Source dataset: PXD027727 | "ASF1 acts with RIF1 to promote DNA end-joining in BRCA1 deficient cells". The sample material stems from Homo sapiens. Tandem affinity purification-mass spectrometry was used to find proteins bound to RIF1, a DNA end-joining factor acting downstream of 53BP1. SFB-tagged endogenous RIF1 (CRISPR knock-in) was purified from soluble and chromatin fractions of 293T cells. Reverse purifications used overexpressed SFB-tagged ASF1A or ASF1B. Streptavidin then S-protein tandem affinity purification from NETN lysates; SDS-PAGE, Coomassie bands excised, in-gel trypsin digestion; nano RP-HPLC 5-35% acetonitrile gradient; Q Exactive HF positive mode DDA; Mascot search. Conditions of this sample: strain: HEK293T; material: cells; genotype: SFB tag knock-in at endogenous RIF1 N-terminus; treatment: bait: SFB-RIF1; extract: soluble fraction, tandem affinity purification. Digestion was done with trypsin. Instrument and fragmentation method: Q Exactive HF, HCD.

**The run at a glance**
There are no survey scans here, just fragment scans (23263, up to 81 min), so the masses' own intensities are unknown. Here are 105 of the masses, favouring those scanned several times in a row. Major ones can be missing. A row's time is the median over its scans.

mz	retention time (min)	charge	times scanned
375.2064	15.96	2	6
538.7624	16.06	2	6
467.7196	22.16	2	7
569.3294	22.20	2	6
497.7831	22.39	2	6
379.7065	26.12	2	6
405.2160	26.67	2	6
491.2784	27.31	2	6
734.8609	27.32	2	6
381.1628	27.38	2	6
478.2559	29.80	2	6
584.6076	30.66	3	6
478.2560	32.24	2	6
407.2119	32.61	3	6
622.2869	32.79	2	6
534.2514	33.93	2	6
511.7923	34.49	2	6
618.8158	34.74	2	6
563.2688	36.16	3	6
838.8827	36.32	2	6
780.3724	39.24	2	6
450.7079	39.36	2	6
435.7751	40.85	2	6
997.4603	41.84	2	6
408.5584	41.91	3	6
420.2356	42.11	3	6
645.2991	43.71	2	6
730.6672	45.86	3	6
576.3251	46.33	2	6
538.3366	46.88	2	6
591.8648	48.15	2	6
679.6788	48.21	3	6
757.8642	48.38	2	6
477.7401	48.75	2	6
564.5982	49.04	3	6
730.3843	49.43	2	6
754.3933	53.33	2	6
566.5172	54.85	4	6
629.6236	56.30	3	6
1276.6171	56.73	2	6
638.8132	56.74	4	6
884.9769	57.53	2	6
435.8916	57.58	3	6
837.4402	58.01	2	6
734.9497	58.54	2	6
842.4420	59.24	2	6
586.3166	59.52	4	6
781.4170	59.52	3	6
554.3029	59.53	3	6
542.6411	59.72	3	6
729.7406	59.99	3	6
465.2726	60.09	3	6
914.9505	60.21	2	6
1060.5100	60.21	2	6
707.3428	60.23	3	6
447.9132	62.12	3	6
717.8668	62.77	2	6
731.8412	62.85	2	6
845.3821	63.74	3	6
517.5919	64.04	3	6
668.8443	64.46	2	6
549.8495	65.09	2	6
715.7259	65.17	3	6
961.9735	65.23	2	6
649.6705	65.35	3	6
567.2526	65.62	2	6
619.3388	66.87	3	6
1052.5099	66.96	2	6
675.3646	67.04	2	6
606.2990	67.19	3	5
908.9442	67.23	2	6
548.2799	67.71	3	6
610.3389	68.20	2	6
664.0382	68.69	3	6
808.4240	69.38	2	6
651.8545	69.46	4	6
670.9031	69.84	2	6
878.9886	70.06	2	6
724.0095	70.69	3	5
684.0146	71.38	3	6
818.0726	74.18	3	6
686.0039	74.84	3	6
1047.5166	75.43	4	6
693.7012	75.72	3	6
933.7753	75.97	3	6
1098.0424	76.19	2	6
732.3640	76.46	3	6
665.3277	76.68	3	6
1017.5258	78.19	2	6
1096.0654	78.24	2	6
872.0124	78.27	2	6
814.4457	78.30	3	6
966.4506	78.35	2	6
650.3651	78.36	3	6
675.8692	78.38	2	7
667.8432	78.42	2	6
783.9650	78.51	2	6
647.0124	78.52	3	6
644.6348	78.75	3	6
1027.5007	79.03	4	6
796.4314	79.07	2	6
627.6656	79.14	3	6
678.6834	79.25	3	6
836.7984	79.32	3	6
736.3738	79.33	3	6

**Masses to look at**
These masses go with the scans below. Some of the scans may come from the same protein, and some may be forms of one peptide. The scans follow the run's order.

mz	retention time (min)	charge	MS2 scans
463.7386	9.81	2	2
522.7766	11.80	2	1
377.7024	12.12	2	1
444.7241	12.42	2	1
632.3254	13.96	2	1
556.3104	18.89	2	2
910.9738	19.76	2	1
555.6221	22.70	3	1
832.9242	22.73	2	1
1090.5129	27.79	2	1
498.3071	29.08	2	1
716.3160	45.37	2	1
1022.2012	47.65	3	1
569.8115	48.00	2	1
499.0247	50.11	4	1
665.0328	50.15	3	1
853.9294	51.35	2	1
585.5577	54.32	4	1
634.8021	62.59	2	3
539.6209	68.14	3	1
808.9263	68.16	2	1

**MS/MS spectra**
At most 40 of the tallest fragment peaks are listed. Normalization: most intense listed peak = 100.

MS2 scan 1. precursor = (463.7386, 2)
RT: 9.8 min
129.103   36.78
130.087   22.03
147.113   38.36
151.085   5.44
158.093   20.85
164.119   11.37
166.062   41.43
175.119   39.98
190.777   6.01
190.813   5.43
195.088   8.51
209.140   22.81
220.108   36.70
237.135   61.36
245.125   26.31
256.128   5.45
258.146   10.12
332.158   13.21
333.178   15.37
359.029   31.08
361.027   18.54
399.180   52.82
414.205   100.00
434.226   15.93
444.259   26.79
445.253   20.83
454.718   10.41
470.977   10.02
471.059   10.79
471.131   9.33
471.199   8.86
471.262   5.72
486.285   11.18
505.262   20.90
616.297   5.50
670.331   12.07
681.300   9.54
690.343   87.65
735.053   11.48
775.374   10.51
Peptide candidates:
1. VHGQATGEK (confidence 99%)
Fragment annotation: 414.205 is y8 2+, 690.343 is y7, 237.135 is b2, 147.113 is y1, 129.103 is y1-H2O, 209.140 is a2, 130.087 is y1-NH3, 505.262 is y5, 434.226 is y4, 333.178 is y3, 258.146 is y2-H2O, 195.088 is internal-HG, 616.297 is y6-NH3

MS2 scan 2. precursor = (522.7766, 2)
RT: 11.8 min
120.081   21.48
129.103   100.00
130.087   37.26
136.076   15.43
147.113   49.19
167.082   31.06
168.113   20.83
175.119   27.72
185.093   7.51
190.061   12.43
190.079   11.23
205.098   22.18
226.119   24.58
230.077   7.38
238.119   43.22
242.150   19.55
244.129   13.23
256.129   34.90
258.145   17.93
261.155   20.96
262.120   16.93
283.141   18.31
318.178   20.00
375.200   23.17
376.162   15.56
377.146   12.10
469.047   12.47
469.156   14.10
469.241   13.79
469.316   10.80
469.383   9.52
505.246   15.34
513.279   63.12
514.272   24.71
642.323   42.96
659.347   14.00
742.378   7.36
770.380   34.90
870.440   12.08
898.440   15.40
Peptide candidates:
1. RQIDEQQK (confidence 98%)
Fragment annotation: 129.103 is y1-H2O, 513.279 is b4, 147.113 is y1, 642.323 is b5, 130.087 is y1-NH3, 770.380 is b6, 258.145 is y2-NH3, 898.440 is b7, 870.440 is y7-H2O, 742.378 is y6-H2O

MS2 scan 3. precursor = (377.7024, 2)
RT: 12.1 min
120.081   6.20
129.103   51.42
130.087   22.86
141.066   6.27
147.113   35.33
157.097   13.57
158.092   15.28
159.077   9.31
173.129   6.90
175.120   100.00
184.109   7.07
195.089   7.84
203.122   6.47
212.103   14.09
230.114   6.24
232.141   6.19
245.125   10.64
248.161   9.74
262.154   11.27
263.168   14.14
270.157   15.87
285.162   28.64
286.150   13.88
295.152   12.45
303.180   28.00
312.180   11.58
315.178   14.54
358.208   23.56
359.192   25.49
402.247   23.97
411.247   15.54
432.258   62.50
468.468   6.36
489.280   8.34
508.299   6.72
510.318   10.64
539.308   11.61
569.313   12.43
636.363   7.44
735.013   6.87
Peptide candidates:
1. GGAHGLSR (confidence 95%)
Fragment annotation: 175.120 is y1, 432.258 is y4, 285.162 is y5 2+, 358.208 is y3-NH3, 158.092 is a3, 569.313 is y5, 262.154 is y2, 245.125 is y2-NH3

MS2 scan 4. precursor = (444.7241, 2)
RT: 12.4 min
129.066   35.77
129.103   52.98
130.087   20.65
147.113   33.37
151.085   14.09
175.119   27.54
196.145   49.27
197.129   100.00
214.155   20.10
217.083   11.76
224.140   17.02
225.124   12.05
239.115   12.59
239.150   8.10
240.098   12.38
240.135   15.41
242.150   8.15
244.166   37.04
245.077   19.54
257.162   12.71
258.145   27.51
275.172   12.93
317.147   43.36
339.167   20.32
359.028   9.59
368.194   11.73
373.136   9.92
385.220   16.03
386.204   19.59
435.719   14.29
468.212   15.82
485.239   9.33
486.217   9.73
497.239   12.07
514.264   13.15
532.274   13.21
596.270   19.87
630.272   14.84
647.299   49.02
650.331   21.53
Peptide candidates:
1. QIDEQQK (confidence 99%)
Fragment annotation: 129.103 is y1-H2O, 647.299 is y5, 147.113 is y1, 258.145 is y2-NH3, 130.087 is y1-NH3, 339.167 is b3-H2O, 214.155 is a2, 596.270 is b5-H2O, 386.204 is y3-NH3, 224.140 is b2-H2O, 385.220 is y3-H2O, 468.212 is b4-H2O, 630.272 is y5-NH3, 435.719 is prec-H2O 2+, 532.274 is y4, 514.264 is y4-H2O, 275.172 is y2, 257.162 is y2-H2O, 225.124 is b2-NH3, 373.136 is internal-DEQ, 486.217 is b4, 242.150 is b2

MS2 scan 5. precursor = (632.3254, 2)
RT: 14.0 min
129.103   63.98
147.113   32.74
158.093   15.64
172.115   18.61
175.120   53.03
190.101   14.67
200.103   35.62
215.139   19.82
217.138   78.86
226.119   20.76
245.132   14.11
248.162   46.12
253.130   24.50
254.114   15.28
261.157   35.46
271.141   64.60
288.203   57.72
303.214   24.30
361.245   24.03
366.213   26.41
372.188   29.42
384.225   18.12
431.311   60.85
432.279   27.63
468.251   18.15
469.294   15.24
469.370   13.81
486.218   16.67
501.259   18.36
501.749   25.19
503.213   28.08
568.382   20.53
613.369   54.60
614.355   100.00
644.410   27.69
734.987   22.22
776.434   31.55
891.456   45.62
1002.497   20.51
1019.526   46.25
Peptide candidates:
1. MLQDTEDKRK (confidence 99%)
Fragment annotation: 217.138 is a2, 129.103 is y1-H2O, 431.311 is y3, 1019.526 is y8, 891.456 is y7, 147.113 is y1, 776.434 is y6, 501.749 is y8-NH3 2+, 303.214 is y2, 1002.497 is y8-NH3, 501.259 is y8-H2O 2+, 245.132 is b2

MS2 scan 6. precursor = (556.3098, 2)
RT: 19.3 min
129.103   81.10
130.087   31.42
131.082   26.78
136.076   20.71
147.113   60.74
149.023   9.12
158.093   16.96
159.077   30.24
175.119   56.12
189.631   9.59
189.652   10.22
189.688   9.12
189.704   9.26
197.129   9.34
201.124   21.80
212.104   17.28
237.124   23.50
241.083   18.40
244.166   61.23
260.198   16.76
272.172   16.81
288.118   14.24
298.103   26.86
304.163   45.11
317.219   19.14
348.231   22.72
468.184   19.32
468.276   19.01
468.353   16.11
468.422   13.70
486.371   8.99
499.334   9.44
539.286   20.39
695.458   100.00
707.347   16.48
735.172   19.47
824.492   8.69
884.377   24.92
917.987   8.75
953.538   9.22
Peptide candidates:
1. SAEEPVVRPK (confidence 99%)
Fragment annotation: 695.458 is y6, 129.103 is y1-H2O, 244.166 is y2, 147.113 is y1, 130.087 is y1-NH3, 159.077 is b2, 131.082 is a2, 348.231 is y6 2+, 468.276 is y8-H2O 2+, 288.118 is b3, 499.334 is y4, 197.129 is internal-PV, 953.538 is y8, 824.492 is y7

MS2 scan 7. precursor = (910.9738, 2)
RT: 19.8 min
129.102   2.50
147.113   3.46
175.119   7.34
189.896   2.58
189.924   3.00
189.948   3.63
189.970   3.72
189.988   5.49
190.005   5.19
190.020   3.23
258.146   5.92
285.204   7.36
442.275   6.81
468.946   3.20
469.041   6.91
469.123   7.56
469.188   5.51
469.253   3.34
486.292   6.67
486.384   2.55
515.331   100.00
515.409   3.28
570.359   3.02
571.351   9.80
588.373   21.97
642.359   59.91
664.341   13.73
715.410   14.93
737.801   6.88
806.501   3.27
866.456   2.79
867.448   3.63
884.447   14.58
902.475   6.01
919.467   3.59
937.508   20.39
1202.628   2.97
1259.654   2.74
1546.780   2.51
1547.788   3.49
Peptide candidates:
1. RKPPAMGQAPPATNEQK (confidence 90%)
Fragment annotation: 937.508 is b9, 884.447 is y8, 285.204 is b2, 902.475 is prec-NH3 2+, 258.146 is y2-NH3, 1547.788 is b15 iso1, 147.113 is y1, 469.253 is b9 2+, 1202.628 is b12, 866.456 is b8, 1546.780 is b15, 129.102 is y1-H2O

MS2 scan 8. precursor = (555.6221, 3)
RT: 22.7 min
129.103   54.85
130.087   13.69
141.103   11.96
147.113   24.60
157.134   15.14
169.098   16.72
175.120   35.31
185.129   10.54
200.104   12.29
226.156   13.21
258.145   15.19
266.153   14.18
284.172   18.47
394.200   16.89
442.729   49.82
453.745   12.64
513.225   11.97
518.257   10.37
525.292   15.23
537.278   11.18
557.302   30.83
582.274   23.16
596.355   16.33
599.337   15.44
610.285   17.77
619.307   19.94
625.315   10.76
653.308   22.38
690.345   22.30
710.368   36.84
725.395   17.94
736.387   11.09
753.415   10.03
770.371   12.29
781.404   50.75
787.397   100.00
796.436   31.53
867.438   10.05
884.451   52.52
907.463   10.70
Against scan 7, this peptide measures about 156.09 Da lighter. Shared peaks include scan 7's y1 and y8. Moved by the same mass: that scan's b8 to 710.368 (b7 here), b9 to 781.404 (b8 here).
Peptide candidates:
1. KPPAMGQAPPATNEQK (confidence 99%)
Fragment annotation: 787.397 is y7, 129.103 is y1-H2O, 884.451 is y8, 781.404 is b8, 442.729 is y8 2+, 710.368 is b7, 147.113 is y1, 582.274 is internal-PPAMGQ, 690.345 is y6, 619.307 is y5, 610.285 is internal-PPATNE, 394.200 is y7 2+, 169.098 is internal-PA, 525.292 is b5, 258.145 is y2-NH3, 130.087 is y1-NH3, 226.156 is b2, 200.104 is internal-QA, 770.371 is y7-NH3, 141.103 is internal-PA-CO, 518.257 is y4, 753.415 is a8

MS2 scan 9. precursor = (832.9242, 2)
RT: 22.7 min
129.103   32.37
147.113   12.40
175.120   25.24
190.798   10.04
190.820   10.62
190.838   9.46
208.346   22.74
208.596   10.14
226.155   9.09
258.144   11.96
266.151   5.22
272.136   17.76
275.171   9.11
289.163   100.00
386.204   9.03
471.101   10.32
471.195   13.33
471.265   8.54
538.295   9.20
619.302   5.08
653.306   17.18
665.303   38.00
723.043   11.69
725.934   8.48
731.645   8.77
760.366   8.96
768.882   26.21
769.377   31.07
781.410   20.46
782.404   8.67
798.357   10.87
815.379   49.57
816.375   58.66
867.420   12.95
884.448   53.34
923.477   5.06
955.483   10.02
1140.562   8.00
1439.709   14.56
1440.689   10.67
The same neutral mass as scan 8, in a different charge state and at about the same time. Recurring here: scan 8's b2, b8, y1, y5 and y8.
Peptide candidates:
1. KPPAMGQAPPATNEQK (confidence 99%)
Fragment annotation: 884.448 is y8, 129.103 is y1-H2O, 769.377 is y7-H2O, 768.882 is y15 2+, 781.410 is b8, 1439.709 is y14, 867.420 is y8-NH3, 147.113 is y1, 258.144 is y2-NH3, 955.483 is y9, 275.171 is y2, 226.155 is b2, 386.204 is y3-H2O, 760.366 is y15-NH3 2+, 1140.562 is y11, 266.151 is internal-PPA, 619.302 is y5

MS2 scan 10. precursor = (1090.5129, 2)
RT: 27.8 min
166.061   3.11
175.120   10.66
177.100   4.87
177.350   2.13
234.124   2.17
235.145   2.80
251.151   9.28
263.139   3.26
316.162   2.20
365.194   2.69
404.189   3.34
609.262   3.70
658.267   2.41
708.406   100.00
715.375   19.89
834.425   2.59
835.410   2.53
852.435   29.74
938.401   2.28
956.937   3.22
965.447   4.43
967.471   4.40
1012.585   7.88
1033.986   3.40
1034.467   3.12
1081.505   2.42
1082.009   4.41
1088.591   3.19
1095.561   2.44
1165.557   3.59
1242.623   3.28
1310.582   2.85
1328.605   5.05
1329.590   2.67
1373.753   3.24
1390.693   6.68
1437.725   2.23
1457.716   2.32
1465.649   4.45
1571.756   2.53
Peptide candidates:
1. IHNEDNSQFKDHPTLNDR (confidence 99%)
Fragment annotation: 852.435 is y7, 715.375 is y6, 175.120 is y1, 251.151 is b2, 1328.605 is b11, 1465.649 is b12, 965.447 is y16 2+, 1082.009 is prec-NH3 2+, 967.471 is y8, 609.262 is b5, 404.189 is y3, 1242.623 is y10, 956.937 is y16-NH3 2+, 1310.582 is b11-H2O, 365.194 is b3, 834.425 is y7-H2O, 835.410 is y7-NH3, 1571.756 is y13, 1095.561 is y9, 1081.505 is prec-H2O 2+, 1457.716 is y12, 938.401 is b8

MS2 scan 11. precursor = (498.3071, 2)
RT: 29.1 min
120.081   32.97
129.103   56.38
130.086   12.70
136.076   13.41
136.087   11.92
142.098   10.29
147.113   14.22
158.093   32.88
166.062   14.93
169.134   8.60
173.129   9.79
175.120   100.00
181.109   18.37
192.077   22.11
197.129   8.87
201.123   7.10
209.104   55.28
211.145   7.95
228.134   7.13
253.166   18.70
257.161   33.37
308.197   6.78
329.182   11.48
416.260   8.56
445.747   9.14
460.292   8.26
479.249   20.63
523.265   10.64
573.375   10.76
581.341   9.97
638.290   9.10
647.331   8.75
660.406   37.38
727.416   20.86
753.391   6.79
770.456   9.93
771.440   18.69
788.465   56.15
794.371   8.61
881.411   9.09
Peptide candidates: not identified

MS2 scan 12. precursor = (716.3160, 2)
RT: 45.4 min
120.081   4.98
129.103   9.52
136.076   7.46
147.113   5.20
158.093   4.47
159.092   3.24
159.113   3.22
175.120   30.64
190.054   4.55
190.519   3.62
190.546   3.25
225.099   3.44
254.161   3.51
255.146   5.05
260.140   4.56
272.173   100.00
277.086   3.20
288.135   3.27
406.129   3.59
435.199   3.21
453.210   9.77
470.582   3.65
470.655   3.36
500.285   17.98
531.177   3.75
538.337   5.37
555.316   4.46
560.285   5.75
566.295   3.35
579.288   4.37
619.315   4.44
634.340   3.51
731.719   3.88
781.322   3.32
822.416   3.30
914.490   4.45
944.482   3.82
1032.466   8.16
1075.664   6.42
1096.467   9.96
Peptide candidates:
1. (ac)-M(ox)M(ox)EELHSLDPR (confidence 90%)
Fragment annotation: 272.173 is y2, 175.120 is y1, 500.285 is y4, 1096.467 is b9-CH4SO, 453.210 is internal-HSLD, 255.146 is y2-NH3, 190.054 is b1, 158.093 is y1-NH3, 531.177 is b4-CH4SO, 406.129 is internal-M(ox)EE, 254.161 is y2-H2O, 225.099 is internal-HS, 781.322 is b6-CH4SO, 277.086 is internal-M(ox)E

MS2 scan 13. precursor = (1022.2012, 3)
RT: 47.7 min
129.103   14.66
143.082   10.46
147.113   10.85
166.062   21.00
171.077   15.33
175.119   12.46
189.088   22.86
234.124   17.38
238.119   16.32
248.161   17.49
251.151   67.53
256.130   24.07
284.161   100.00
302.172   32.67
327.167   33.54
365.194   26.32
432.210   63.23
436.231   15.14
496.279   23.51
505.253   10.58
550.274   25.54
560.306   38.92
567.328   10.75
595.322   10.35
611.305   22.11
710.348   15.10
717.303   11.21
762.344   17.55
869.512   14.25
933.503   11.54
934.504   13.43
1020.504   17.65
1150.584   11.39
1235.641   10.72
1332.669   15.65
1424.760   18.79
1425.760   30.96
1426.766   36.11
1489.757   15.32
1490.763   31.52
Peptide candidates: unassigned

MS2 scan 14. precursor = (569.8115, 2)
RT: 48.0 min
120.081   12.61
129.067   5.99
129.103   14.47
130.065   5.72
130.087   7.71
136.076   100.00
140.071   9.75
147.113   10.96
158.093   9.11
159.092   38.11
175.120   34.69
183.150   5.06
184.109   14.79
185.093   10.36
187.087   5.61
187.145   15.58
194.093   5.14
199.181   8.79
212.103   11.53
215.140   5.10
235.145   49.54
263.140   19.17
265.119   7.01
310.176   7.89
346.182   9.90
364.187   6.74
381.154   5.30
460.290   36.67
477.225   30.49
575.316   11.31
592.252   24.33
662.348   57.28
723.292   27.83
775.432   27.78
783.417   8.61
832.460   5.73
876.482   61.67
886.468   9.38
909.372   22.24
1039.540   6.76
Peptide candidates:
1. VYTISDTIAR (confidence 99%)
Fragment annotation: 136.076 is immonium Y, 876.482 is y8, 662.348 is y6, 235.145 is a2, 460.290 is y4, 175.120 is y1, 775.432 is y7, 263.140 is b2, 187.145 is internal-TI-CO, 575.316 is y5, 158.093 is y1-NH3, 265.119 is internal-YT, 1039.540 is y9, 364.187 is b3, 215.140 is internal-TI

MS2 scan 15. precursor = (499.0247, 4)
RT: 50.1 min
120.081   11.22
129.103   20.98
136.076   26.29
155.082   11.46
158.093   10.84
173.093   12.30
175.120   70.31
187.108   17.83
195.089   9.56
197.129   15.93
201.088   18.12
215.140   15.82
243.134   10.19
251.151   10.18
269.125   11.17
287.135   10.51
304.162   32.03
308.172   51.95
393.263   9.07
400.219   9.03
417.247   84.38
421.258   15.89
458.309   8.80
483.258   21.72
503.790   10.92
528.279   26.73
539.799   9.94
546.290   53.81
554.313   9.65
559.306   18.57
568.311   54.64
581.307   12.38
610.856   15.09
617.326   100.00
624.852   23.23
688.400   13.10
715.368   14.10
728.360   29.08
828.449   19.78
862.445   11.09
Peptide candidates:
1. LGHLKKEEAEIQAELER (confidence 99%)
Fragment annotation: 617.326 is y5, 417.247 is y3, 175.120 is y1, 568.311 is b10 2+, 546.290 is y4, 308.172 is b3, 304.162 is y2, 728.360 is y6-NH3, 528.279 is y4-H2O, 624.852 is b11 2+, 559.306 is b10-H2O 2+, 201.088 is internal-EA, 421.258 is b4, 215.140 is internal-EI-CO, 173.093 is internal-EA-CO, 503.790 is b9 2+, 158.093 is y1-NH3, 287.135 is y2-NH3, 243.134 is internal-EI, 251.151 is internal-HL, 195.089 is internal-GH, 393.263 is a4, 400.219 is y3-NH3

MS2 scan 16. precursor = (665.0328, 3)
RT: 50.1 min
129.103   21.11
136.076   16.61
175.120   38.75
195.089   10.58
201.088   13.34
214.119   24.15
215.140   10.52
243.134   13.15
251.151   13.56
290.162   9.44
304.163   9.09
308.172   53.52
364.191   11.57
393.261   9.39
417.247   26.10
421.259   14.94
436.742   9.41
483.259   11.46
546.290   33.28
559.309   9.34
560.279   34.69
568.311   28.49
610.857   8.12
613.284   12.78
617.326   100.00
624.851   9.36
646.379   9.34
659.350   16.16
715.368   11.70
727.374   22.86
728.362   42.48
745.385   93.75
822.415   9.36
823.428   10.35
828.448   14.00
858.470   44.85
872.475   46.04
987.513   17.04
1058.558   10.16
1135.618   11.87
Same neutral mass as scan 15, at another charge and at about the same time. Shared peaks include scan 15's b4, b10 2+, b11 2+, y1, y2, y3, y4 and y5.
Peptide candidates:
1. LGHLKKEEAEIQAELER (confidence 99%)
Fragment annotation: 617.326 is y5, 745.385 is y6, 308.172 is b3, 858.470 is y7, 728.362 is y6-NH3, 175.120 is y1, 546.290 is y4, 568.311 is b10 2+, 417.247 is y3, 727.374 is y6-H2O, 987.513 is y8, 659.350 is prec-NH3 3+, 421.259 is b4, 251.151 is internal-HL, 201.088 is internal-EA, 243.134 is internal-EI, 1135.618 is b10, 364.191 is y6-H2O 2+, 195.089 is internal-GH, 215.140 is internal-EI-CO, 1058.558 is y9, 290.162 is b3-H2O, 393.261 is a4, 624.851 is b11 2+, 559.309 is b10-H2O 2+, 304.163 is y2

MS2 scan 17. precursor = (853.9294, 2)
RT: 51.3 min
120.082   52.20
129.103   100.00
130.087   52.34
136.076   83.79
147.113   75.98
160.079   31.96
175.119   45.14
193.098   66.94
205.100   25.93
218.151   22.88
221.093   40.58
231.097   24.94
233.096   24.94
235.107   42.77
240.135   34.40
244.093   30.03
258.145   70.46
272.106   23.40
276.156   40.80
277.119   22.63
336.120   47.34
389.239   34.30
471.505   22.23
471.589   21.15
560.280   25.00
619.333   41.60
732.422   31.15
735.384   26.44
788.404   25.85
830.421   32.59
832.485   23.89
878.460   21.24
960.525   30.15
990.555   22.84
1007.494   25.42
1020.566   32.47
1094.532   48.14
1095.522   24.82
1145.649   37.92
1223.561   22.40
Peptide candidates: unassigned

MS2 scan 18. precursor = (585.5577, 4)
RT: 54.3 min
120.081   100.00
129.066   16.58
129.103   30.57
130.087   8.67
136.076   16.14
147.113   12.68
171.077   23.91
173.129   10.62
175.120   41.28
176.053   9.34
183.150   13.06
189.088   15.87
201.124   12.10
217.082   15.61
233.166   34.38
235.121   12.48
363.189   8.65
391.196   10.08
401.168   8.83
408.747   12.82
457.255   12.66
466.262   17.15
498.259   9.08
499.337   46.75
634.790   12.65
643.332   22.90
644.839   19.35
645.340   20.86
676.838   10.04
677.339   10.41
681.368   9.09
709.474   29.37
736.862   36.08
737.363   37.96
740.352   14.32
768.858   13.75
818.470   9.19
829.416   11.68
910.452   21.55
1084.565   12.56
Peptide candidates:
1. KPFGHN(deam)QSQQDILQENTILK (confidence 25%)
2. KPFGHNQSQQDILQEN(deam)TILK (confidence 10%)
3. none of these (confidence 65%)
Fragment annotation for the leading candidate: 120.081 is immonium F, 129.103 is y1-H2O, 147.113 is y1, 634.790 is b11 2+, 130.087 is y1-NH3

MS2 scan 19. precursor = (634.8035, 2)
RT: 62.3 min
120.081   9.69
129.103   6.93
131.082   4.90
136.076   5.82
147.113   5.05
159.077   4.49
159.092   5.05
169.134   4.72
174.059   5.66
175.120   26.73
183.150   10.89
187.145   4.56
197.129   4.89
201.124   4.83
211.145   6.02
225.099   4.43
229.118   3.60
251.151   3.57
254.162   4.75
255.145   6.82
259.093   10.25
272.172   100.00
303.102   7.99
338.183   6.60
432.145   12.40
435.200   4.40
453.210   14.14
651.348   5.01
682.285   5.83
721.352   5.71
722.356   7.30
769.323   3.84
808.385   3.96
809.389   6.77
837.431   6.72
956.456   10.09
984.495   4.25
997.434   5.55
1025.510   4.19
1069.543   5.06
Peptide candidates:
1. (ac)-MEELHSLDPR (confidence 99%)
Fragment annotation: 272.172 is y2, 175.120 is y1, 453.210 is internal-HSLD, 432.145 is b3, 259.093 is internal-EE, 303.102 is b2, 255.145 is y2-NH3, 338.183 is internal-LHS, 682.285 is b5, 174.059 is b1, 997.434 is b8, 201.124 is internal-SL, 254.162 is y2-H2O, 225.099 is internal-HS, 769.323 is b6, 229.118 is internal-LD, 251.151 is internal-LH

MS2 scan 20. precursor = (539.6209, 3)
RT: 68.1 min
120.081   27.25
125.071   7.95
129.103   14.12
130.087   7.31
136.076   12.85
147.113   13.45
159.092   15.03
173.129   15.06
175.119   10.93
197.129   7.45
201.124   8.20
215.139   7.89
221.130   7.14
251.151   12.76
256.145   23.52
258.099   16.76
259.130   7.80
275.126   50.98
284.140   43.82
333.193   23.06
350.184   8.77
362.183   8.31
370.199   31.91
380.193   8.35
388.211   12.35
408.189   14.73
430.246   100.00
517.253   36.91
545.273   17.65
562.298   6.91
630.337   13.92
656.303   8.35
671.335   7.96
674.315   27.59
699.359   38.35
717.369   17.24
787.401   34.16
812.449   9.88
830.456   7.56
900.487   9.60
Peptide candidates:
1. HHLELSLLEDPWK (confidence 99%)
Fragment annotation: 430.246 is y3, 275.126 is b2, 284.140 is internal-PW, 699.359 is b6-H2O, 517.253 is b4, 787.401 is y6, 370.199 is b3-H2O, 674.315 is y5, 256.145 is internal-PW-CO, 333.193 is y2, 545.273 is y4, 717.369 is b6, 173.129 is internal-LS-CO, 159.092 is immonium W, 129.103 is y1-H2O, 630.337 is b5, 147.113 is y1, 251.151 is internal-HL, 388.211 is b3, 812.449 is b7-H2O, 900.487 is y7, 350.184 is b6-H2O 2+, 380.193 is internal-HLE, 656.303 is y5-H2O, 362.183 is internal-HLE-H2O, 201.124 is internal-LS, 259.130 is b4 2+, 830.456 is b7, 130.087 is y1-NH3

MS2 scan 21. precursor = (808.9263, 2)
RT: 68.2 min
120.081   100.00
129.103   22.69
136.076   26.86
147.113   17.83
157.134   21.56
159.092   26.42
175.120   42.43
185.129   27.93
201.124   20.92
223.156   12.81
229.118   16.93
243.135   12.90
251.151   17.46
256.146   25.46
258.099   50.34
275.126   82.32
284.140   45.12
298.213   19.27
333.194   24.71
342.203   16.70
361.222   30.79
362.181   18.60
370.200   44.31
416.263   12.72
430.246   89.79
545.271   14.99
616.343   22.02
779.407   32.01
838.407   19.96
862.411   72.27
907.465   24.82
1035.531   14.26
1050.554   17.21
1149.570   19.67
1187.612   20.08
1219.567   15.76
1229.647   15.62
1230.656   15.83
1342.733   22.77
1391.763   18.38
Same neutral mass as scan 20, in a different charge state and at about the same time. Recurring here: scan 20's b2, y1, y2, y3 and y4.
Peptide candidates:
1. HHLELSLLEDPWK (confidence 99%)
Fragment annotation: 430.246 is y3, 275.126 is b2, 370.200 is b3-H2O, 159.092 is immonium W, 333.194 is y2, 1342.733 is y11, 129.103 is y1-H2O, 1187.612 is b10, 147.113 is y1, 1230.656 is y10 iso1, 1229.647 is y10, 545.271 is y4
Likely also present: AILVDLEPGTMDSVR (2+), giving 175.120 is y1, 185.129 is b2, 298.213 is b3, 361.222 is y3, 862.411 is y8, 1219.567 is y11

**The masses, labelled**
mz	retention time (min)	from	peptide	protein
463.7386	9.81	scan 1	VHGQATGEK	LARS2
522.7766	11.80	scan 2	RQIDEQQK	TLK2 (or a close relative)
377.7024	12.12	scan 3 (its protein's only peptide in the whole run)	GGAHGLSR	TMEM184B (rests on one peptide)
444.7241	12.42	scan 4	QIDEQQK	TLK2 (or a close relative)
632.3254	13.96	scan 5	MLQDTEDKRK	WASF1 (or a close relative)
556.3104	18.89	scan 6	SAEEPVVRPK	PJA1
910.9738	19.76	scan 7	RKPPAMGQAPPATNEQK	TLK2
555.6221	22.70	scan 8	KPPAMGQAPPATNEQK	TLK2
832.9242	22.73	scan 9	KPPAMGQAPPATNEQK	TLK2
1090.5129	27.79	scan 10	IHNEDNSQFKDHPTLNDR	TLK2
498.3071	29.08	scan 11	unknown	-
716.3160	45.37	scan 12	(ac)-M(ox)M(ox)EELHSLDPR	TLK2
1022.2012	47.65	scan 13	unknown	-
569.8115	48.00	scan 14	VYTISDTIAR	LARS2
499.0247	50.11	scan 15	LGHLKKEEAEIQAELER	TLK2 (or a close relative)
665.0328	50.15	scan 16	LGHLKKEEAEIQAELER	TLK2 (or a close relative)
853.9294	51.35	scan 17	unknown	-
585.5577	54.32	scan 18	KPFGHN(deam)QSQQDILQENTILK (only a guess)	TLK2 (or a close relative), if the peptide is right
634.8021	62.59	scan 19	(ac)-MEELHSLDPR	TLK2
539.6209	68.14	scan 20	HHLELSLLEDPWK	ERAL1
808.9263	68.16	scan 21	HHLELSLLEDPWK	ERAL1

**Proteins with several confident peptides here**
- Scans 1 and 14: 2 peptides of Leucine--tRNA ligase, mitochondrial (LARS2, Q15031). These scans cover residues 104-113 and 287-295 of its 903 residues.
- Scans 2, 4, 7, 8, 9, 10, 12, 15, 16 and 19: 8 peptides of Serine/threonine-protein kinase tousled-like 2 (TLK2, Q86UE8). These scans cover residues 1-11, 247-254, 345-361, 413-429 and 444-461 of its 772 residues. 3 of the peptides could also come from a close relative. Scan 18 may belong here too.